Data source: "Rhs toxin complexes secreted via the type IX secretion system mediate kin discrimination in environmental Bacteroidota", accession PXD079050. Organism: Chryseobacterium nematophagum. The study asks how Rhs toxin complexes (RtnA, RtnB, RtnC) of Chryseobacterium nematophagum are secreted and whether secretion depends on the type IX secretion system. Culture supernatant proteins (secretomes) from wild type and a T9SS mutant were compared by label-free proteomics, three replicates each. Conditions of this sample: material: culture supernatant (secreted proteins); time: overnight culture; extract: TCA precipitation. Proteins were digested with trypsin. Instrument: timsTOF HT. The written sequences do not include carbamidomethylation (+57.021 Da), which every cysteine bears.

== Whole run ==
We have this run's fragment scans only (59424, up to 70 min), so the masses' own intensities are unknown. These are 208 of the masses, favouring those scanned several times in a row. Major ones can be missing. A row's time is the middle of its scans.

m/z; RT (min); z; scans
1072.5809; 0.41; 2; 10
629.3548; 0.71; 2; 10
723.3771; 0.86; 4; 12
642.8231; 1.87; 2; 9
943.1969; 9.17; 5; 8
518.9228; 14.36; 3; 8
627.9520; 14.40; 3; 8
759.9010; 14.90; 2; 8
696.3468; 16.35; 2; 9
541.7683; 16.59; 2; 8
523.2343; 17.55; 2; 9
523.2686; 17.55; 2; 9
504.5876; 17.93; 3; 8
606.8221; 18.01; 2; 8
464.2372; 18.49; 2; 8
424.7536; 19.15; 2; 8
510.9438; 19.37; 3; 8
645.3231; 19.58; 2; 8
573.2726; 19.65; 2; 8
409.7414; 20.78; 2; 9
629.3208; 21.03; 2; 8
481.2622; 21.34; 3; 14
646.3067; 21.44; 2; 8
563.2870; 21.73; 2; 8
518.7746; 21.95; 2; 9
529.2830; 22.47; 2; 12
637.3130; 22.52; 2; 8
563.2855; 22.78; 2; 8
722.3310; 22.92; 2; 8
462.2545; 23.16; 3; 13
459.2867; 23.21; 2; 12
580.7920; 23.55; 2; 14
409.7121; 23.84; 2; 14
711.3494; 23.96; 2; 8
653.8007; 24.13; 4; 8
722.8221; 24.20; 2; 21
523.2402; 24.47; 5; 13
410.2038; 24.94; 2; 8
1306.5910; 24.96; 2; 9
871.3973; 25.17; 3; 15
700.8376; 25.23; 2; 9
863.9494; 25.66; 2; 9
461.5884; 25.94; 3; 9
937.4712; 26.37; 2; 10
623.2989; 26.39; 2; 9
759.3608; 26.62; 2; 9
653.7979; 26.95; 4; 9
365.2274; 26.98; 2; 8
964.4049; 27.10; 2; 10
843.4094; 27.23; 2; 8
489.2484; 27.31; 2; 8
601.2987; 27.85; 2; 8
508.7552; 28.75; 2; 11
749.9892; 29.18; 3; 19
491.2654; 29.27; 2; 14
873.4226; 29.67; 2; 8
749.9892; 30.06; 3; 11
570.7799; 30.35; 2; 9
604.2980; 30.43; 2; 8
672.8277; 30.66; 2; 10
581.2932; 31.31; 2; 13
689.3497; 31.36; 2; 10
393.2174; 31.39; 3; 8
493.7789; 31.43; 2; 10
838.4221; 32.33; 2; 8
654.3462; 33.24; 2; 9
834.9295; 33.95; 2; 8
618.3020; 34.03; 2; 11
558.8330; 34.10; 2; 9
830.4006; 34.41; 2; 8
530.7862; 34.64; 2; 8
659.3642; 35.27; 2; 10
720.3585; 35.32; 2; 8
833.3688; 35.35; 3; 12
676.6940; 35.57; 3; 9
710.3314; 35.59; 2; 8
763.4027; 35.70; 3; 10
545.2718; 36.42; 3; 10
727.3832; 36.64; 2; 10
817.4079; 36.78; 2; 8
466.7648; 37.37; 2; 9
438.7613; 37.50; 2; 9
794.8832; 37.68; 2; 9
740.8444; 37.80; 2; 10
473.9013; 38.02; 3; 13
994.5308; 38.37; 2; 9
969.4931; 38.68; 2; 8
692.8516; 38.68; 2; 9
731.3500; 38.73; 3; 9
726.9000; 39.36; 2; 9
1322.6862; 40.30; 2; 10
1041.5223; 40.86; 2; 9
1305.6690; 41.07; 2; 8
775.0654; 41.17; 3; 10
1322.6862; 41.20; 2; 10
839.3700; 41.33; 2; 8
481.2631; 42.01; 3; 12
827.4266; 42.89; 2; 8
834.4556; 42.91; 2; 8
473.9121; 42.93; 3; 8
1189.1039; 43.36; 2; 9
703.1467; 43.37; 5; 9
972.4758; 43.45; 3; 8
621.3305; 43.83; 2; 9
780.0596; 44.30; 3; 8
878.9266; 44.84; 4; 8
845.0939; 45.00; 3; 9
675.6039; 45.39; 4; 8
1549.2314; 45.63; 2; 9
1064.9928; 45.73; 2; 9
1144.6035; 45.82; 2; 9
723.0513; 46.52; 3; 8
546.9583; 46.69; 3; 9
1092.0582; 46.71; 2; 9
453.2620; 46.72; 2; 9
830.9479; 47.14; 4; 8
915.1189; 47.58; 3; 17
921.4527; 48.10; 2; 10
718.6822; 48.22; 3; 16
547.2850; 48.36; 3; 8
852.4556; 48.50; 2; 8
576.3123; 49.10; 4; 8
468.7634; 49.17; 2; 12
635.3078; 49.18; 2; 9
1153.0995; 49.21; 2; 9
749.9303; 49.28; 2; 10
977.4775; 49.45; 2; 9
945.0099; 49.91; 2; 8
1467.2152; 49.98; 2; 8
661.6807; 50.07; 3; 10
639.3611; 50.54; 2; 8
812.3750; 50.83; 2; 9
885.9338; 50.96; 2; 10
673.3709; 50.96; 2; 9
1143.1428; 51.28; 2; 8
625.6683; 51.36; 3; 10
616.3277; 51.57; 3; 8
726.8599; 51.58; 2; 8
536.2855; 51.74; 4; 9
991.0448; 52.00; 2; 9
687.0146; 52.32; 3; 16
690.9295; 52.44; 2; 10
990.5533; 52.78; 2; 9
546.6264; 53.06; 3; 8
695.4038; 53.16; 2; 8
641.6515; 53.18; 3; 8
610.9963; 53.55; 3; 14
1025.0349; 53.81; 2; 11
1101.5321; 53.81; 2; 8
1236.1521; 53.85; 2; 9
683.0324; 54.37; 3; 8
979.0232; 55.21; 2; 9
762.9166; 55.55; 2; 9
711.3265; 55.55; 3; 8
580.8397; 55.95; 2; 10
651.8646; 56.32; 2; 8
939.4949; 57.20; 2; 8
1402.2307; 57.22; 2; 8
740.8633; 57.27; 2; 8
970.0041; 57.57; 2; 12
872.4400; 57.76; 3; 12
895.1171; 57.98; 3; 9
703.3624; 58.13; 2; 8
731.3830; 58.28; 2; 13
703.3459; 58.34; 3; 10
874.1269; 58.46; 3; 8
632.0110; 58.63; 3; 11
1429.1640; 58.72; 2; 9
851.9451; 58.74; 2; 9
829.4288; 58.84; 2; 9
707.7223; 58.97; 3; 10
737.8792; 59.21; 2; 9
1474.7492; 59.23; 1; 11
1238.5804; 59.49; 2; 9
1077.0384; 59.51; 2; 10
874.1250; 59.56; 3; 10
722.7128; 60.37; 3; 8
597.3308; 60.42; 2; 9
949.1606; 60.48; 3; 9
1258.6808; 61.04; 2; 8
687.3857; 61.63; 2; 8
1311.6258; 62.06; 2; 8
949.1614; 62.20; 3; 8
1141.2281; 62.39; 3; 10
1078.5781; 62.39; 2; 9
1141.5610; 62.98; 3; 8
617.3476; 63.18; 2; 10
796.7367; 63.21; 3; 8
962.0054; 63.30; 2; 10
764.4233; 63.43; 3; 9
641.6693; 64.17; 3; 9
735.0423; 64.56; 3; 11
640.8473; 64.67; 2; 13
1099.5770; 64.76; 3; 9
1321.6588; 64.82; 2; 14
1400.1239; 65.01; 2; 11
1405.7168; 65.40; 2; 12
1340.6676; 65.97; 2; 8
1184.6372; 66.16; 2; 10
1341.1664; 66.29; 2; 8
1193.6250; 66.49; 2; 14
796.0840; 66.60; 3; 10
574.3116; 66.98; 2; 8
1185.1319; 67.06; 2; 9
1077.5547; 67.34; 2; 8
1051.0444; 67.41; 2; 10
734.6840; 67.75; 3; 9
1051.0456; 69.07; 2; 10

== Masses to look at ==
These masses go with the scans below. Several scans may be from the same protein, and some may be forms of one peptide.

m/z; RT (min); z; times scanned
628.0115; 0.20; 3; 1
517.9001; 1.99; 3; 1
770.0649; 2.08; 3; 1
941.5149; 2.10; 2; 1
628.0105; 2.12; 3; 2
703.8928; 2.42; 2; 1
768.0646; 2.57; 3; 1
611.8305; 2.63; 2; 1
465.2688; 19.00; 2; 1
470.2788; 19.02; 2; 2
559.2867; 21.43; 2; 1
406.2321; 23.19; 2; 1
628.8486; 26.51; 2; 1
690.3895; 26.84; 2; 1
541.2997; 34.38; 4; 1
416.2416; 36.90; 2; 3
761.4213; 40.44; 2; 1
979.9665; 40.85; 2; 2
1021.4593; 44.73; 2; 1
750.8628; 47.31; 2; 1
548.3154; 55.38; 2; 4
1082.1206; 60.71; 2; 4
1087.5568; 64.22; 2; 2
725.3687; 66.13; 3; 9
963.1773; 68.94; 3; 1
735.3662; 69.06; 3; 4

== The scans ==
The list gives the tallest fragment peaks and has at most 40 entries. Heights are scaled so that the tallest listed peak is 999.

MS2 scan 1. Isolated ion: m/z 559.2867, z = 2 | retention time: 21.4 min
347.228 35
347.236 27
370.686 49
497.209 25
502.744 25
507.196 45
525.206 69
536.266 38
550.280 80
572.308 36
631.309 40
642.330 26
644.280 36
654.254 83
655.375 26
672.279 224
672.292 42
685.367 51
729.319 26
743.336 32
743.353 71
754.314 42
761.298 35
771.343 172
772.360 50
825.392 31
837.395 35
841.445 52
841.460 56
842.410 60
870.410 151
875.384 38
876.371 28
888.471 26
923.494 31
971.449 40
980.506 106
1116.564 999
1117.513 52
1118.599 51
ID: HGENSFVVTK (prob. 0.99)
Protein: Alpha-glucan family phosphorylase (glgP, A0A3M7TI76)
Peak annotations: y3 = 347.228, y8 = 923.494, y9 = 980.506, b5 = 525.206, b6 = 672.279, b7 = 771.343, b8 = 870.410, b9 = 971.449, b5-H2O = 507.196, b6-H2O = 654.254, b7-NH3 = 754.314, a5 = 497.209, a6 = 644.280, a7 = 743.353, prec-H2O^2 = 550.280

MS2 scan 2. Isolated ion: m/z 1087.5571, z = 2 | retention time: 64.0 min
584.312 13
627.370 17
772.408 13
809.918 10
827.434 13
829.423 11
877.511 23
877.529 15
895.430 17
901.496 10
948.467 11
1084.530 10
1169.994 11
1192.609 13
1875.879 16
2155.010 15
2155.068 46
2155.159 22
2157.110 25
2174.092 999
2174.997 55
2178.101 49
ID: GTEIILHIAEDSTEFLEEK (prob. 0.60)
Protein: Chaperone protein HtpG (htpG, A0A3M7L7I2), if the peptide is right
Peak annotations: y7 = 895.430, b6 = 627.370, b8 = 877.511, b11 = 1192.609, prec = 2174.092

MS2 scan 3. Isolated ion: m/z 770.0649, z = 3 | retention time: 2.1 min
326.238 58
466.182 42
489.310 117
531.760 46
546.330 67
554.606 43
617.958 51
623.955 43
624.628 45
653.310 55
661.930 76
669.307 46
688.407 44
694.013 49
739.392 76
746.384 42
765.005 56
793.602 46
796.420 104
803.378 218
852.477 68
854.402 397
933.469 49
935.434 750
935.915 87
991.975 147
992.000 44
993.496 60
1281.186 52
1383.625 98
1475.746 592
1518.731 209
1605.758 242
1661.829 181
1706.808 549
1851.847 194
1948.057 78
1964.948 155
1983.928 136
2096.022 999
ID: LVILYTSNVDEQHSYIQSAK (prob. 0.99)
Protein: Chaperone protein HtpG (htpG, A0A3M7L7I2)
Peak annotations: y5 = 546.330, y7 = 796.420, y8 = 933.469, y11^2 = 653.310, y13 = 1518.731, y14 = 1605.758, y14^2 = 803.378, y15 = 1706.808, y16^2 = 935.434, y17^2 = 991.975, y18 = 2096.022, b3 = 326.238, y16-H2O = 1851.847, y17-H2O = 1964.948, b17-H2O^2 = 993.496, int. VILY = 489.310

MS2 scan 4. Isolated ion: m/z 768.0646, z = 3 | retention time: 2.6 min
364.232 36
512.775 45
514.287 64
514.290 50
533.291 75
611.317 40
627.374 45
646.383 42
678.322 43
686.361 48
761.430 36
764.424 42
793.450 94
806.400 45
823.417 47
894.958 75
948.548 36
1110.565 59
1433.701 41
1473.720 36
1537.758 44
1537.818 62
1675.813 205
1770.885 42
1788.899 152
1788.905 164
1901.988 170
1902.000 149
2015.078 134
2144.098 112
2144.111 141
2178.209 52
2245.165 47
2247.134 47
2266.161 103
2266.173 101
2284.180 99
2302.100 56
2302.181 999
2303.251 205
ID: GTEIILHIAEDSTEFLEEKK (prob. 0.99)
Protein: Chaperone protein HtpG (htpG, A0A3M7L7I2)
Peak annotations: y4 = 533.291, y5 = 646.383, y6 = 793.450, y9 = 1110.565, y14 = 1675.813, y15 = 1788.899, y15^2 = 894.958, y16 = 1901.988, y17 = 2015.078, y18 = 2144.111, y19 = 2245.165, b5 = 514.287, b6 = 627.374, b7 = 764.424, b9 = 948.548, y15-H2O = 1770.885, prec = 2302.181, int. ILH = 364.232

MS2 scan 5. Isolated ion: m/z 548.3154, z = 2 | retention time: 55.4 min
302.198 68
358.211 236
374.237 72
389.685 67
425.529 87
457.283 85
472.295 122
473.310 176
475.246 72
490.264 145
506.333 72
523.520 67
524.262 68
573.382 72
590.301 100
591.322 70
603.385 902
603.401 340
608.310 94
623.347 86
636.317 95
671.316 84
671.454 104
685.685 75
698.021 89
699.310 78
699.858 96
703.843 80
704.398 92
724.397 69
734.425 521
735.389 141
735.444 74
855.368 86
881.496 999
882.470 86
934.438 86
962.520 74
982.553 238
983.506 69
ID: LTFMPIFVK (prob. 0.99)
Protein: Dihydrolipoamide acetyltransferase component of pyruvate dehydrogenase complex (D1632_11965, A0A3M7L6W7)
Peak annotations: y4 = 506.333, y5 = 603.385, y5^2 = 302.198, y6 = 734.425, y7 = 881.496, y8 = 982.553, b5 = 590.301, b4-H2O = 475.246, int. PIF = 358.211, int. PIFV = 457.283

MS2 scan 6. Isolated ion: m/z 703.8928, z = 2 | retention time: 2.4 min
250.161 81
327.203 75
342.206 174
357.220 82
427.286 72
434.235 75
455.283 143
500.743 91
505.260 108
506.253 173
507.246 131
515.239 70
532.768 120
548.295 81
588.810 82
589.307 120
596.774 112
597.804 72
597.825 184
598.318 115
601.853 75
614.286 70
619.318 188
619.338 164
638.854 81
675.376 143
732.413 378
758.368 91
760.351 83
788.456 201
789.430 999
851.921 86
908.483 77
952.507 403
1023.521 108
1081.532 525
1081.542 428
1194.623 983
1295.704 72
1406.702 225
ID: IVIEYGIITEEK (prob. 0.99)
Protein: Chaperone protein HtpG (htpG, A0A3M7L7I2)
Peak annotations: y4 = 506.253, y5 = 619.338, y6 = 732.413, y7 = 789.430, y8 = 952.507, y9 = 1081.542, y10 = 1194.623, y10^2 = 597.825, b4 = 455.283, b6 = 675.376, b7 = 788.456, y9-NH3^2 = 532.768, y10-H2O^2 = 588.810, y10-NH3^2 = 589.307, int. VIE = 342.206

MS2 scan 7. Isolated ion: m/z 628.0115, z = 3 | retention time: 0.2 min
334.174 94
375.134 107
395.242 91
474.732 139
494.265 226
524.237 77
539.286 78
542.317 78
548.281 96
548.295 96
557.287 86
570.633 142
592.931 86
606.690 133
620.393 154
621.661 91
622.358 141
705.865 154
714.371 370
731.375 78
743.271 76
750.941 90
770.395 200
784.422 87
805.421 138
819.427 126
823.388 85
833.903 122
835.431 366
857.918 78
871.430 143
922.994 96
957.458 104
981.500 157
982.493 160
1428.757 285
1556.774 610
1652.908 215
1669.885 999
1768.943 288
Against scan 6, the neutral mass is about 475.24 Da heavier. Moved by the same mass, divided by the ion's charge: that scan's y4 to 981.500 (y8 here), y9 to 1556.774 (y13 here), y10 to 1669.885 (y14 here), y10^2 to 835.431 (y14^2 here).
ID: IVIEYGIITEEKFAEK (prob. 0.90)
Protein: Chaperone protein HtpG (htpG, A0A3M7L7I2)
Peak annotations: y4 = 494.265, y5 = 622.358, y8 = 981.500, y12^2 = 714.371, y13 = 1556.774, y14 = 1669.885, y14^2 = 835.431, y15 = 1768.943, y9-NH3^2 = 539.286, y12-NH3^2 = 705.865, y13-NH3^2 = 770.395

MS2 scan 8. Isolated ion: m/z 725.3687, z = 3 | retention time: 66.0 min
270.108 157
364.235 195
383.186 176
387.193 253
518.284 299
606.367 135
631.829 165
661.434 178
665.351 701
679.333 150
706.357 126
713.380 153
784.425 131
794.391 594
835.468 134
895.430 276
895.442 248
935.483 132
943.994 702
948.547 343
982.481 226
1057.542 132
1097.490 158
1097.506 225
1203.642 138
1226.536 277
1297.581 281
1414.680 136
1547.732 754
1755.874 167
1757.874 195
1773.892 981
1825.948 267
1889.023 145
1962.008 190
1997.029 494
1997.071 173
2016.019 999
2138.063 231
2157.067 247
Relative to scan 4, this peptide measures about 128.09 Da lighter. The peaks in common include scan 4's b9. Shifted by that mass: that scan's y5 to 518.284 (y4 here), y6 to 665.351 (y5 here), y9 to 982.481 (y8 here), y14 to 1547.732 (y13 here), y16 to 1773.892 (y15 here).
ID: GTEIILHIAEDSTEFLEEK (prob. 0.99)
Protein: Chaperone protein HtpG (htpG, A0A3M7L7I2)
Peak annotations: y4 = 518.284, y5 = 665.351, y6 = 794.391, y7 = 895.442, y8 = 982.481, y9 = 1097.506, y10 = 1226.536, y11 = 1297.581, y13 = 1547.732, y15 = 1773.892, y16^2 = 943.994, y17 = 2016.019, y18^3 = 706.357, b9 = 948.547, y3-H2O = 387.193, y15-H2O = 1755.874, y16-NH3^2 = 935.483, b3-H2O = 270.108, b4-H2O = 383.186, int. ILH = 364.235

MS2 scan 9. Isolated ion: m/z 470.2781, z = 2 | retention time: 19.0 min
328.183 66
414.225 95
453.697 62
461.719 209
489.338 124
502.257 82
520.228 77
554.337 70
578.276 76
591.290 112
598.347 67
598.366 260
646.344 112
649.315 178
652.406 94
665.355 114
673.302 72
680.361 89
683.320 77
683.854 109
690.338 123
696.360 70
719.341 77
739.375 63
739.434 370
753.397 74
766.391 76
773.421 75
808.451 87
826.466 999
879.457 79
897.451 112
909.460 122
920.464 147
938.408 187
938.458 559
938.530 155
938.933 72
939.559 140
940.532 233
ID: ISSYITKK (prob. 0.99)
Protein: Chaperone protein HtpG (htpG, A0A3M7L7I2)
Peak annotations: y4 = 489.338, y5 = 652.406, y6 = 739.434, y7 = 826.466, b6 = 665.355, y7-H2O = 808.451

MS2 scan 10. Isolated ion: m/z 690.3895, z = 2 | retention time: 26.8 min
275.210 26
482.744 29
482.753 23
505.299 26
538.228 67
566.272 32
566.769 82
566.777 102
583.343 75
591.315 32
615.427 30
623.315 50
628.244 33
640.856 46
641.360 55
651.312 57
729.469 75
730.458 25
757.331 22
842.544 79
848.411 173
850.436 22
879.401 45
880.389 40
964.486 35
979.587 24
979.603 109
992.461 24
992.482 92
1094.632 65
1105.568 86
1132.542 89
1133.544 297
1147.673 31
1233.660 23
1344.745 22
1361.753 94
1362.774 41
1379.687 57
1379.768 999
ID: VDADHINNLIKK (prob. 0.99)
Protein: Chaperone protein HtpG (htpG, A0A3M7L7I2)
Peak annotations: y2 = 275.210, y5 = 615.427, y6 = 729.469, y7 = 842.544, y8 = 979.603, y9 = 1094.632, y10^2 = 583.343, y11^2 = 640.856, b5 = 538.228, b6 = 651.312, b8 = 879.401, b9 = 992.482, b10 = 1105.568, b11 = 1233.660, y10-H2O = 1147.673, a6 = 623.315, a9 = 964.486, prec = 1379.768, y11^2 isotope = 641.360

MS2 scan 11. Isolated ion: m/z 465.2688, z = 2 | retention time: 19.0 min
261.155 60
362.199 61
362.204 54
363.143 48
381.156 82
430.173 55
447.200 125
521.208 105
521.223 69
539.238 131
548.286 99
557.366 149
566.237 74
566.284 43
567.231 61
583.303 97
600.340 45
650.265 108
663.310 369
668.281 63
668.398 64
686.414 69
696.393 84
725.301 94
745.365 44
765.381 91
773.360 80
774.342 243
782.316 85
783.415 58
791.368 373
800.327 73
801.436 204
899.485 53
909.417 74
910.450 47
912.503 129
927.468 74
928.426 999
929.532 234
ID: KDEPIISK (prob. 0.99)
Protein: Chaperone protein HtpG (htpG, A0A3M7L7I2)
Peak annotations: y5 = 557.366, y6 = 686.414, y7 = 801.436, b5 = 583.303, b6 = 696.393, b7 = 783.415, y6-H2O = 668.398, b5-NH3 = 566.284, prec = 929.532

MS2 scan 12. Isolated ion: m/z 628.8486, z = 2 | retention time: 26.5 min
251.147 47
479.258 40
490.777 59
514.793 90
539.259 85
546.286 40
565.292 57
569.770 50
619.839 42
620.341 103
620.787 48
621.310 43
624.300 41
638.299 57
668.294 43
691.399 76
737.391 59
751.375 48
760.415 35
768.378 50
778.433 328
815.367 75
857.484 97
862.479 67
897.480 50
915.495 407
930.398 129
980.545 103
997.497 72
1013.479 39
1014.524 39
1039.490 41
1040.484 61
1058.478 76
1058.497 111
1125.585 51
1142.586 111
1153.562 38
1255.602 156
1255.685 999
ID: LDIHSTTTGAIK (prob. 0.99)
Protein: C1q domain-containing protein (D1632_01835, A0A3M7LF69)
Peak annotations: y7 = 691.399, y8 = 778.433, y9 = 915.495, y10^2 = 514.793, b4 = 479.258, b7 = 768.378, b10 = 997.497, y8-H2O = 760.415, y9-H2O = 897.480, y11-H2O = 1125.585, prec-H2O^2 = 619.839, prec-NH3^2 = 620.341
Probable co-eluting peptide: SIKDFENSYR, charge 2, m/z 629.81; its peaks: y4 = 539.259, y6 = 815.367, y7 = 930.398, y8 = 1058.497

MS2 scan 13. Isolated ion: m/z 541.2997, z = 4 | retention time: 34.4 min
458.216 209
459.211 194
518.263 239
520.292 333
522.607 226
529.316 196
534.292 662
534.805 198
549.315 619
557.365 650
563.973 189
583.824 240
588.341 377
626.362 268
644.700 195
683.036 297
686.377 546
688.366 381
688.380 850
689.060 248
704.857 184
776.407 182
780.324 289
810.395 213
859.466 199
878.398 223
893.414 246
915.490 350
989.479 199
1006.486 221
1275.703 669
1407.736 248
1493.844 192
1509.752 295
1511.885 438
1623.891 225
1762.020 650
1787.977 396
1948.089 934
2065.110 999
ID: VDADHINNLIKKDEPIISK (prob. 0.90)
Protein: Chaperone protein HtpG (htpG, A0A3M7L7I2)
Peak annotations: y5 = 557.365, y9^2 = 529.316, y13 = 1511.885, y15 = 1762.020, y16^3 = 626.362, y17 = 1948.089, y18^3 = 688.380

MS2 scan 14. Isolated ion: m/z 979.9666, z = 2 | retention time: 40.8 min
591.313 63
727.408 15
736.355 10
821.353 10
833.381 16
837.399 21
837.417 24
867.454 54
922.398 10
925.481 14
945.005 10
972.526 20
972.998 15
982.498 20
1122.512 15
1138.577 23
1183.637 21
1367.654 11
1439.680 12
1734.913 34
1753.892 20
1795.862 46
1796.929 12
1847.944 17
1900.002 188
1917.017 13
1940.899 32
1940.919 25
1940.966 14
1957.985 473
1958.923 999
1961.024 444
ID: YPGTCEITSITNAQEFK (prob. 0.90)
Protein: Alpha-glucan family phosphorylase (glgP, A0A3M7TI76)
Peak annotations: y6 = 736.355, y7 = 837.417, y10 = 1138.577, y16 = 1795.862, b7 = 821.353, b8 = 922.398, b10 = 1122.512, prec = 1958.923

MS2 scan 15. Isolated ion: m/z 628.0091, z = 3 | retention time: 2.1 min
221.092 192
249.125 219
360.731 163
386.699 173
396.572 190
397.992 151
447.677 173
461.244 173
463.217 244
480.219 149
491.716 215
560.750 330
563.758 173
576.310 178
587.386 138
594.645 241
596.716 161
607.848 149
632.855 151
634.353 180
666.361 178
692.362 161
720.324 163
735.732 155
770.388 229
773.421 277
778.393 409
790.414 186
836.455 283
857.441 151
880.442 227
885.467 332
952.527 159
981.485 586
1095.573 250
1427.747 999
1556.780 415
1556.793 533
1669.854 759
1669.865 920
The same precursor as scan 7, but 2 min later. The peaks in common include scan 7's y8, y13 and y14.
ID: IVIEYGIITEEKFAEK (prob. 0.90)
Protein: Chaperone protein HtpG (htpG, A0A3M7L7I2)
Peak annotations: y7 = 880.442, y8 = 981.485, y11^2 = 632.855, y12 = 1427.747, y13 = 1556.780, y14 = 1669.865, y13-NH3^2 = 770.388, int. IEYG = 463.217

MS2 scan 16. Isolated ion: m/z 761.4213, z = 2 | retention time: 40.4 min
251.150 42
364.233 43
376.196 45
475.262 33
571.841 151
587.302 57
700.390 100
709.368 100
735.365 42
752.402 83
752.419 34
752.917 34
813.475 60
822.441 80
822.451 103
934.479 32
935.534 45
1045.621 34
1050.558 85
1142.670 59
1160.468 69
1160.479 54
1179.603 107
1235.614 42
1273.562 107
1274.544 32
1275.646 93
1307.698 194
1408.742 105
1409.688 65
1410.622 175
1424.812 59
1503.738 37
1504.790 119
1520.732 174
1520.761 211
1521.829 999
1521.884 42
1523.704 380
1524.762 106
ID: ITKEDILAYVSNR (prob. 0.99)
Protein: Dihydrolipoamide acetyltransferase component of pyruvate dehydrogenase complex (D1632_11965, A0A3M7L6W7)
Peak annotations: y3 = 376.196, y4 = 475.262, y6 = 709.368, y7 = 822.451, y8 = 935.534, y9 = 1050.558, y10 = 1179.603, y11 = 1307.698, y12 = 1408.742, b5 = 587.302, b6 = 700.390, b7 = 813.475, prec-H2O^2 = 752.419, prec-NH3^2 = 752.917, prec = 1521.829

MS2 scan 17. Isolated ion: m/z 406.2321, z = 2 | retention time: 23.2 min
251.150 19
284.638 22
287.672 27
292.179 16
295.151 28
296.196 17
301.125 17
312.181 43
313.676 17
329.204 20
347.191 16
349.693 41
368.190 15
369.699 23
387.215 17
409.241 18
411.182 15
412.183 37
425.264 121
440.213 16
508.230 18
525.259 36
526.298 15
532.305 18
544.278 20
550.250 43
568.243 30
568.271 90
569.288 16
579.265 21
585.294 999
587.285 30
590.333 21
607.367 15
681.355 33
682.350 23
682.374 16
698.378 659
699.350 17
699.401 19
ID: no peptide assigned

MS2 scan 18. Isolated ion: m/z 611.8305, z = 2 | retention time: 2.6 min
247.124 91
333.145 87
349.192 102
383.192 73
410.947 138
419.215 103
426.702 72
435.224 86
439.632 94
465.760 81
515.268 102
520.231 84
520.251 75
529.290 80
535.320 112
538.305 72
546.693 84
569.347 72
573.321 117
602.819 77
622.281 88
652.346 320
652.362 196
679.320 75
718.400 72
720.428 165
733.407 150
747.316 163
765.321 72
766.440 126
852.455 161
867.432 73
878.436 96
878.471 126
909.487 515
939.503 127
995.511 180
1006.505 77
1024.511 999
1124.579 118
ID: VVDGSLGGMFLK (prob. 0.90)
Protein: Dihydrolipoamide acetyltransferase component of pyruvate dehydrogenase complex (D1632_11965, A0A3M7L6W7)
Peak annotations: y4 = 538.305, y6 = 652.346, y8 = 852.455, y9 = 909.487, y10 = 1024.511, y10-H2O = 1006.505, prec-H2O^2 = 602.819

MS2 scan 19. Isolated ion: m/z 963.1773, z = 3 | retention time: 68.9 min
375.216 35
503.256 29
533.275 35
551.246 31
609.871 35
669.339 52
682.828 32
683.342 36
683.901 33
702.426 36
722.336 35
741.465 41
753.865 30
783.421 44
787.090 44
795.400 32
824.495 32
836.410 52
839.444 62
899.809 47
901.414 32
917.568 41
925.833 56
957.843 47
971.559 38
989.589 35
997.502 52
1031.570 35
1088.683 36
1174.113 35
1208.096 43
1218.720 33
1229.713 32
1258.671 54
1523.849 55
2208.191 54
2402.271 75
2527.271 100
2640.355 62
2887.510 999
ID: DSGIIGHFGLGFYSAFMVASKVEIITK (prob. 0.90)
Protein: Chaperone protein HtpG (htpG, A0A3M7L7I2)
Peak annotations: y6 = 702.426, y8 = 917.568, y11 = 1218.720, y11^2 = 609.871, y14 = 1523.849, y20 = 2208.191, y22 = 2402.271, b10 = 997.502, b13^2 = 682.828, b24 = 2527.271, b25 = 2640.355, y9-NH3 = 971.559, prec = 2887.510

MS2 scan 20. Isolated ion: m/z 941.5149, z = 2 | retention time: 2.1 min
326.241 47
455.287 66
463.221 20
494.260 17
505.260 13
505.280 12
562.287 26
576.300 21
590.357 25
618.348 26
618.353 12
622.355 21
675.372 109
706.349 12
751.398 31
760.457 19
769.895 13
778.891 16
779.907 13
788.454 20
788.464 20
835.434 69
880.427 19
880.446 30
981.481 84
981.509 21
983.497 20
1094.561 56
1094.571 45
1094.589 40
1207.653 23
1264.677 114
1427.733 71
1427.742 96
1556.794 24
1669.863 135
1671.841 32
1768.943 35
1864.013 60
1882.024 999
Same neutral mass as scan 7, at another charge, but 2 min later. Shared peaks include scan 7's y4, y5, y8, y13, y14, y14^2 and y15.
ID: IVIEYGIITEEKFAEK (prob. 0.99)
Protein: Chaperone protein HtpG (htpG, A0A3M7L7I2)
Peak annotations: y4 = 494.260, y5 = 622.355, y6 = 751.398, y7 = 880.446, y8 = 981.481, y9 = 1094.571, y10 = 1207.653, y11 = 1264.677, y12 = 1427.742, y13 = 1556.794, y13^2 = 778.891, y14 = 1669.863, y14^2 = 835.434, y15 = 1768.943, b3 = 326.241, b4 = 455.287, b5 = 618.348, b6 = 675.372, b7 = 788.454, y13-H2O^2 = 769.895, a5 = 590.357, a7 = 760.457, prec = 1882.024, int. IEYG = 463.221

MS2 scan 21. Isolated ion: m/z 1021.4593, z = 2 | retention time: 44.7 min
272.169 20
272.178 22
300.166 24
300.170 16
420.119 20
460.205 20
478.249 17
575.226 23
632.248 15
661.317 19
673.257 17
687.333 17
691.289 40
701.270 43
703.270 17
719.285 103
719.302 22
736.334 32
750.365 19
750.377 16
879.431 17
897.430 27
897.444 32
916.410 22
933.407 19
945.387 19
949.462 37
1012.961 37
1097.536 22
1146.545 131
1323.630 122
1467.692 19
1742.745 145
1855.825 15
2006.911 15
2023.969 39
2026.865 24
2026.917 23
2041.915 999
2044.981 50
ID: WICDGSPEFTLEETTEK (prob. 0.99)
Protein: Chaperone protein HtpG (htpG, A0A3M7L7I2)
Peak annotations: y4 = 478.249, y6 = 736.334, y9 = 1097.536, y11 = 1323.630, y13 = 1467.692, y15 = 1742.745, y16 = 1855.825, b2 = 300.170, b3 = 460.205, b4 = 575.226, b5 = 632.248, b6 = 719.285, b8 = 945.387, y6-NH3 = 719.302, b6-H2O = 701.270, a2 = 272.178, a6 = 691.289, prec = 2041.915, int. CDGS = 420.119

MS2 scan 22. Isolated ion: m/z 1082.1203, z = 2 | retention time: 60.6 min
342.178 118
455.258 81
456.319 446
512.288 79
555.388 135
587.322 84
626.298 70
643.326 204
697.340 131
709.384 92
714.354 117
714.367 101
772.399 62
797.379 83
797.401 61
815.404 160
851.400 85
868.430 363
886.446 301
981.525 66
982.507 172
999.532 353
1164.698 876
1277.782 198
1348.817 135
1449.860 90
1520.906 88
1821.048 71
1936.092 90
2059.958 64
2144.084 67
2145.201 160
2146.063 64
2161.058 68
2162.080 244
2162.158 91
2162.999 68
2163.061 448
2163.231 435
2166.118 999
ID: NINIGMATALPDGNLIVPVIK (prob. 0.99)
Protein: Dihydrolipoamide acetyltransferase component of pyruvate dehydrogenase complex (D1632_11965, A0A3M7L6W7)
Peak annotations: y4 = 456.319, y5 = 555.388, y11 = 1164.698, y12 = 1277.782, y13 = 1348.817, y14 = 1449.860, y15 = 1520.906, y19 = 1936.092, b3 = 342.178, b4 = 455.258, b5 = 512.288, b6 = 643.326, b7 = 714.354, b8 = 815.404, b9 = 886.446, b10 = 999.532, b6-NH3 = 626.298, b7-NH3 = 697.340, b8-H2O = 797.401, b9-H2O = 868.430, b10-H2O = 981.525, b10-NH3 = 982.507, prec = 2163.231

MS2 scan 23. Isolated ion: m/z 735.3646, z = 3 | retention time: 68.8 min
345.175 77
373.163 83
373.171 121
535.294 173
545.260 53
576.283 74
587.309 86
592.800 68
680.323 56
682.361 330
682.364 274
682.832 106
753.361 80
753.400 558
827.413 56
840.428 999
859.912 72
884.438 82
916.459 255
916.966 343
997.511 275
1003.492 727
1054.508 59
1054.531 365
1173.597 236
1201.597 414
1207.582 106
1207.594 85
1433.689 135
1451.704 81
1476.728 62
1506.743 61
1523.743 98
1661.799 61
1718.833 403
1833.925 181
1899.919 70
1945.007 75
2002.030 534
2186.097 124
Against scan 19, the neutral mass is about 683.44 Da lighter. Shared peaks include scan 19's b10 and b13^2. Shifted by that mass: that scan's y11 to 535.294 (y5 here), y14 to 840.428 (y8 here), y22 to 1718.833 (y16 here).
ID: DSGIIGHFGLGFYSAFMVASK (prob. 0.99)
Protein: Chaperone protein HtpG (htpG, A0A3M7L7I2)
Peak annotations: y5 = 535.294, y6 = 682.361, y7 = 753.400, y8 = 840.428, y9 = 1003.492, y11 = 1207.582, y15 = 1661.799, y16 = 1718.833, y16^2 = 859.912, y17^2 = 916.459, y18 = 1945.007, y19 = 2002.030, b4 = 373.171, b8 = 827.413, b9 = 884.438, b10 = 997.511, b11 = 1054.531, b12 = 1201.597, b13^2 = 682.832, b14 = 1451.704, b18 = 1899.919, y14-H2O = 1506.743, b14-H2O = 1433.689, a4 = 345.175, y17^2 isotope = 916.966

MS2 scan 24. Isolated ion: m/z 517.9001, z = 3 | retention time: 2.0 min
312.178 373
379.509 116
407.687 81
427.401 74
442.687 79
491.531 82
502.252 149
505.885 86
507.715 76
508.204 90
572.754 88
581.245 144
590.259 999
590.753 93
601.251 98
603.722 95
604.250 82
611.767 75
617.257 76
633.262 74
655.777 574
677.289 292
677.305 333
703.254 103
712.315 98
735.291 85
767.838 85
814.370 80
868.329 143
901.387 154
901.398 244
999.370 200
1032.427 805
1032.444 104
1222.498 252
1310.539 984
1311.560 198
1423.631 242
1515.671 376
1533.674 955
ID: QLMFMSHSYDHR (prob. 0.99)
Protein: Dihydrolipoamide acetyltransferase component of pyruvate dehydrogenase complex (D1632_11965, A0A3M7L6W7)
Peak annotations: y2 = 312.178, y4 = 590.259, y5 = 677.305, y6 = 814.370, y6^2 = 407.687, y7 = 901.387, y8 = 1032.427, y10 = 1310.539, y10^2 = 655.777, y11 = 1423.631, y11^2 = 712.315, y7-NH3^2 = 442.687, y8-H2O^2 = 507.715, y8-NH3^2 = 508.204, y9-H2O^2 = 581.245, b4-H2O = 502.252, b10-H2O = 1222.498, b10-H2O^2 = 611.767

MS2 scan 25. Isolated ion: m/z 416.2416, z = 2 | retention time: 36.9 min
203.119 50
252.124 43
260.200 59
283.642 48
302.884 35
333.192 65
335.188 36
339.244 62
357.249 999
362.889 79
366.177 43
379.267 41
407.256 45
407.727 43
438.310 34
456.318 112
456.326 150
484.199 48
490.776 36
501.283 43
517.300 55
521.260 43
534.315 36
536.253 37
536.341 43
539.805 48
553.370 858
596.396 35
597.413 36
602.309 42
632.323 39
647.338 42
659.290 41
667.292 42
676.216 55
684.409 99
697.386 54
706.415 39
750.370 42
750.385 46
ID: FMPVPIK (prob. 0.99)
Protein: Chaperone protein HtpG (htpG, A0A3M7L7I2)
Peak annotations: y2 = 260.200, y3 = 357.249, y4 = 456.318, y5 = 553.370, y6 = 684.409, y4-H2O = 438.310, y5-NH3 = 536.341, prec-NH3^2 = 407.727

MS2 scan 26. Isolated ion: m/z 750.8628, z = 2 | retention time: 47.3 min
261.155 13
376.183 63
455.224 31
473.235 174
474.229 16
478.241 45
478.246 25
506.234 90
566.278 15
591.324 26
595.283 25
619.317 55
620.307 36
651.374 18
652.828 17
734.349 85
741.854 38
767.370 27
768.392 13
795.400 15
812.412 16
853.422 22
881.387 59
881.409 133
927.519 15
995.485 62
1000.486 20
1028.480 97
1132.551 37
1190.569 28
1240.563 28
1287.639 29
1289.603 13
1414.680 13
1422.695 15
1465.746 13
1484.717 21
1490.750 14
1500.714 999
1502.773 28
ID: THLGMLNNFPNDK (prob. 0.90)
Protein: NAD(P)/FAD-dependent oxidoreductase (D1632_10300, A0A3M7LCM7)
Peak annotations: y3 = 376.183, y4 = 473.235, y5 = 620.307, y6 = 734.349, b9 = 1028.480, y4-H2O = 455.224, b9-NH3^2 = 506.234, prec-H2O^2 = 741.854

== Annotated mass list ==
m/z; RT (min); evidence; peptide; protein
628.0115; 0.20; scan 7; IVIEYGIITEEKFAEK; htpG
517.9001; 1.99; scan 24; QLMFMSHSYDHR; Dihydrolipoamide acetyltransferase component of pyruvate dehydrogenase complex (A0A3M7L6W7)
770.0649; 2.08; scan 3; LVILYTSNVDEQHSYIQSAK; htpG
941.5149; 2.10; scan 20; IVIEYGIITEEKFAEK; htpG
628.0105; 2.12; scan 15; IVIEYGIITEEKFAEK; htpG
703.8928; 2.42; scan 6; IVIEYGIITEEK; htpG
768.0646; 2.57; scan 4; GTEIILHIAEDSTEFLEEKK; htpG
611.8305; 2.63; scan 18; VVDGSLGGMFLK; Dihydrolipoamide acetyltransferase component of pyruvate dehydrogenase complex (A0A3M7L6W7)
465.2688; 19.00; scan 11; KDEPIISK; htpG
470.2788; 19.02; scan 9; ISSYITKK; htpG
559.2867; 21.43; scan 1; HGENSFVVTK; glgP
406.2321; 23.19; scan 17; unassigned; -
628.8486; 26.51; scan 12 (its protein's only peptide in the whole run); LDIHSTTTGAIK; C1q domain-containing protein (A0A3M7LF69) (rests on one peptide)
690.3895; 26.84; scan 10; VDADHINNLIKK; htpG
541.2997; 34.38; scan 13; VDADHINNLIKKDEPIISK; htpG
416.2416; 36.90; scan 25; FMPVPIK; htpG
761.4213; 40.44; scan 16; ITKEDILAYVSNR; Dihydrolipoamide acetyltransferase component of pyruvate dehydrogenase complex (A0A3M7L6W7)
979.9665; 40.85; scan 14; YPGTCEITSITNAQEFK; glgP
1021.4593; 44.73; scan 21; WICDGSPEFTLEETTEK; htpG
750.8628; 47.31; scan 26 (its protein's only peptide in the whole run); THLGMLNNFPNDK; NAD(P)/FAD-dependent oxidoreductase (A0A3M7LCM7) (rests on one peptide)
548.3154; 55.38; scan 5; LTFMPIFVK; Dihydrolipoamide acetyltransferase component of pyruvate dehydrogenase complex (A0A3M7L6W7)
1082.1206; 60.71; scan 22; NINIGMATALPDGNLIVPVIK; Dihydrolipoamide acetyltransferase component of pyruvate dehydrogenase complex (A0A3M7L6W7)
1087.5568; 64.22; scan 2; GTEIILHIAEDSTEFLEEK (uncertain); htpG, if the peptide is right
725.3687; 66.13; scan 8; GTEIILHIAEDSTEFLEEK; htpG
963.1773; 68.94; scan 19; DSGIIGHFGLGFYSAFMVASKVEIITK; htpG
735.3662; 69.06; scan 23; DSGIIGHFGLGFYSAFMVASK; htpG

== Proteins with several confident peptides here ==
- Scans 1 and 14: 2 peptides of Alpha-glucan family phosphorylase (glgP, A0A3M7TI76). These scans cover residues 284-300 and 474-483 of its 554 residues.
- Scans 3, 4, 6, 7, 8, 9, 10, 11, 13, 15, 19, 20, 21, 23 and 25: 13 peptides of Chaperone protein HtpG (htpG, A0A3M7L7I2). These scans cover residues 111-137, 147-163, 167-186, 197-203, 351-358, 383-398, 433-452 and 485-503 of its 630 residues. Scan 2 may belong here too.
- Scans 5, 16, 18, 22 and 24: 5 peptides of Dihydrolipoamide acetyltransferase component of pyruvate dehydrogenase complex (D1632_11965, A0A3M7L6W7). These scans cover residues 157-169, 258-266, 292-312 and 397-420 of its 435 residues.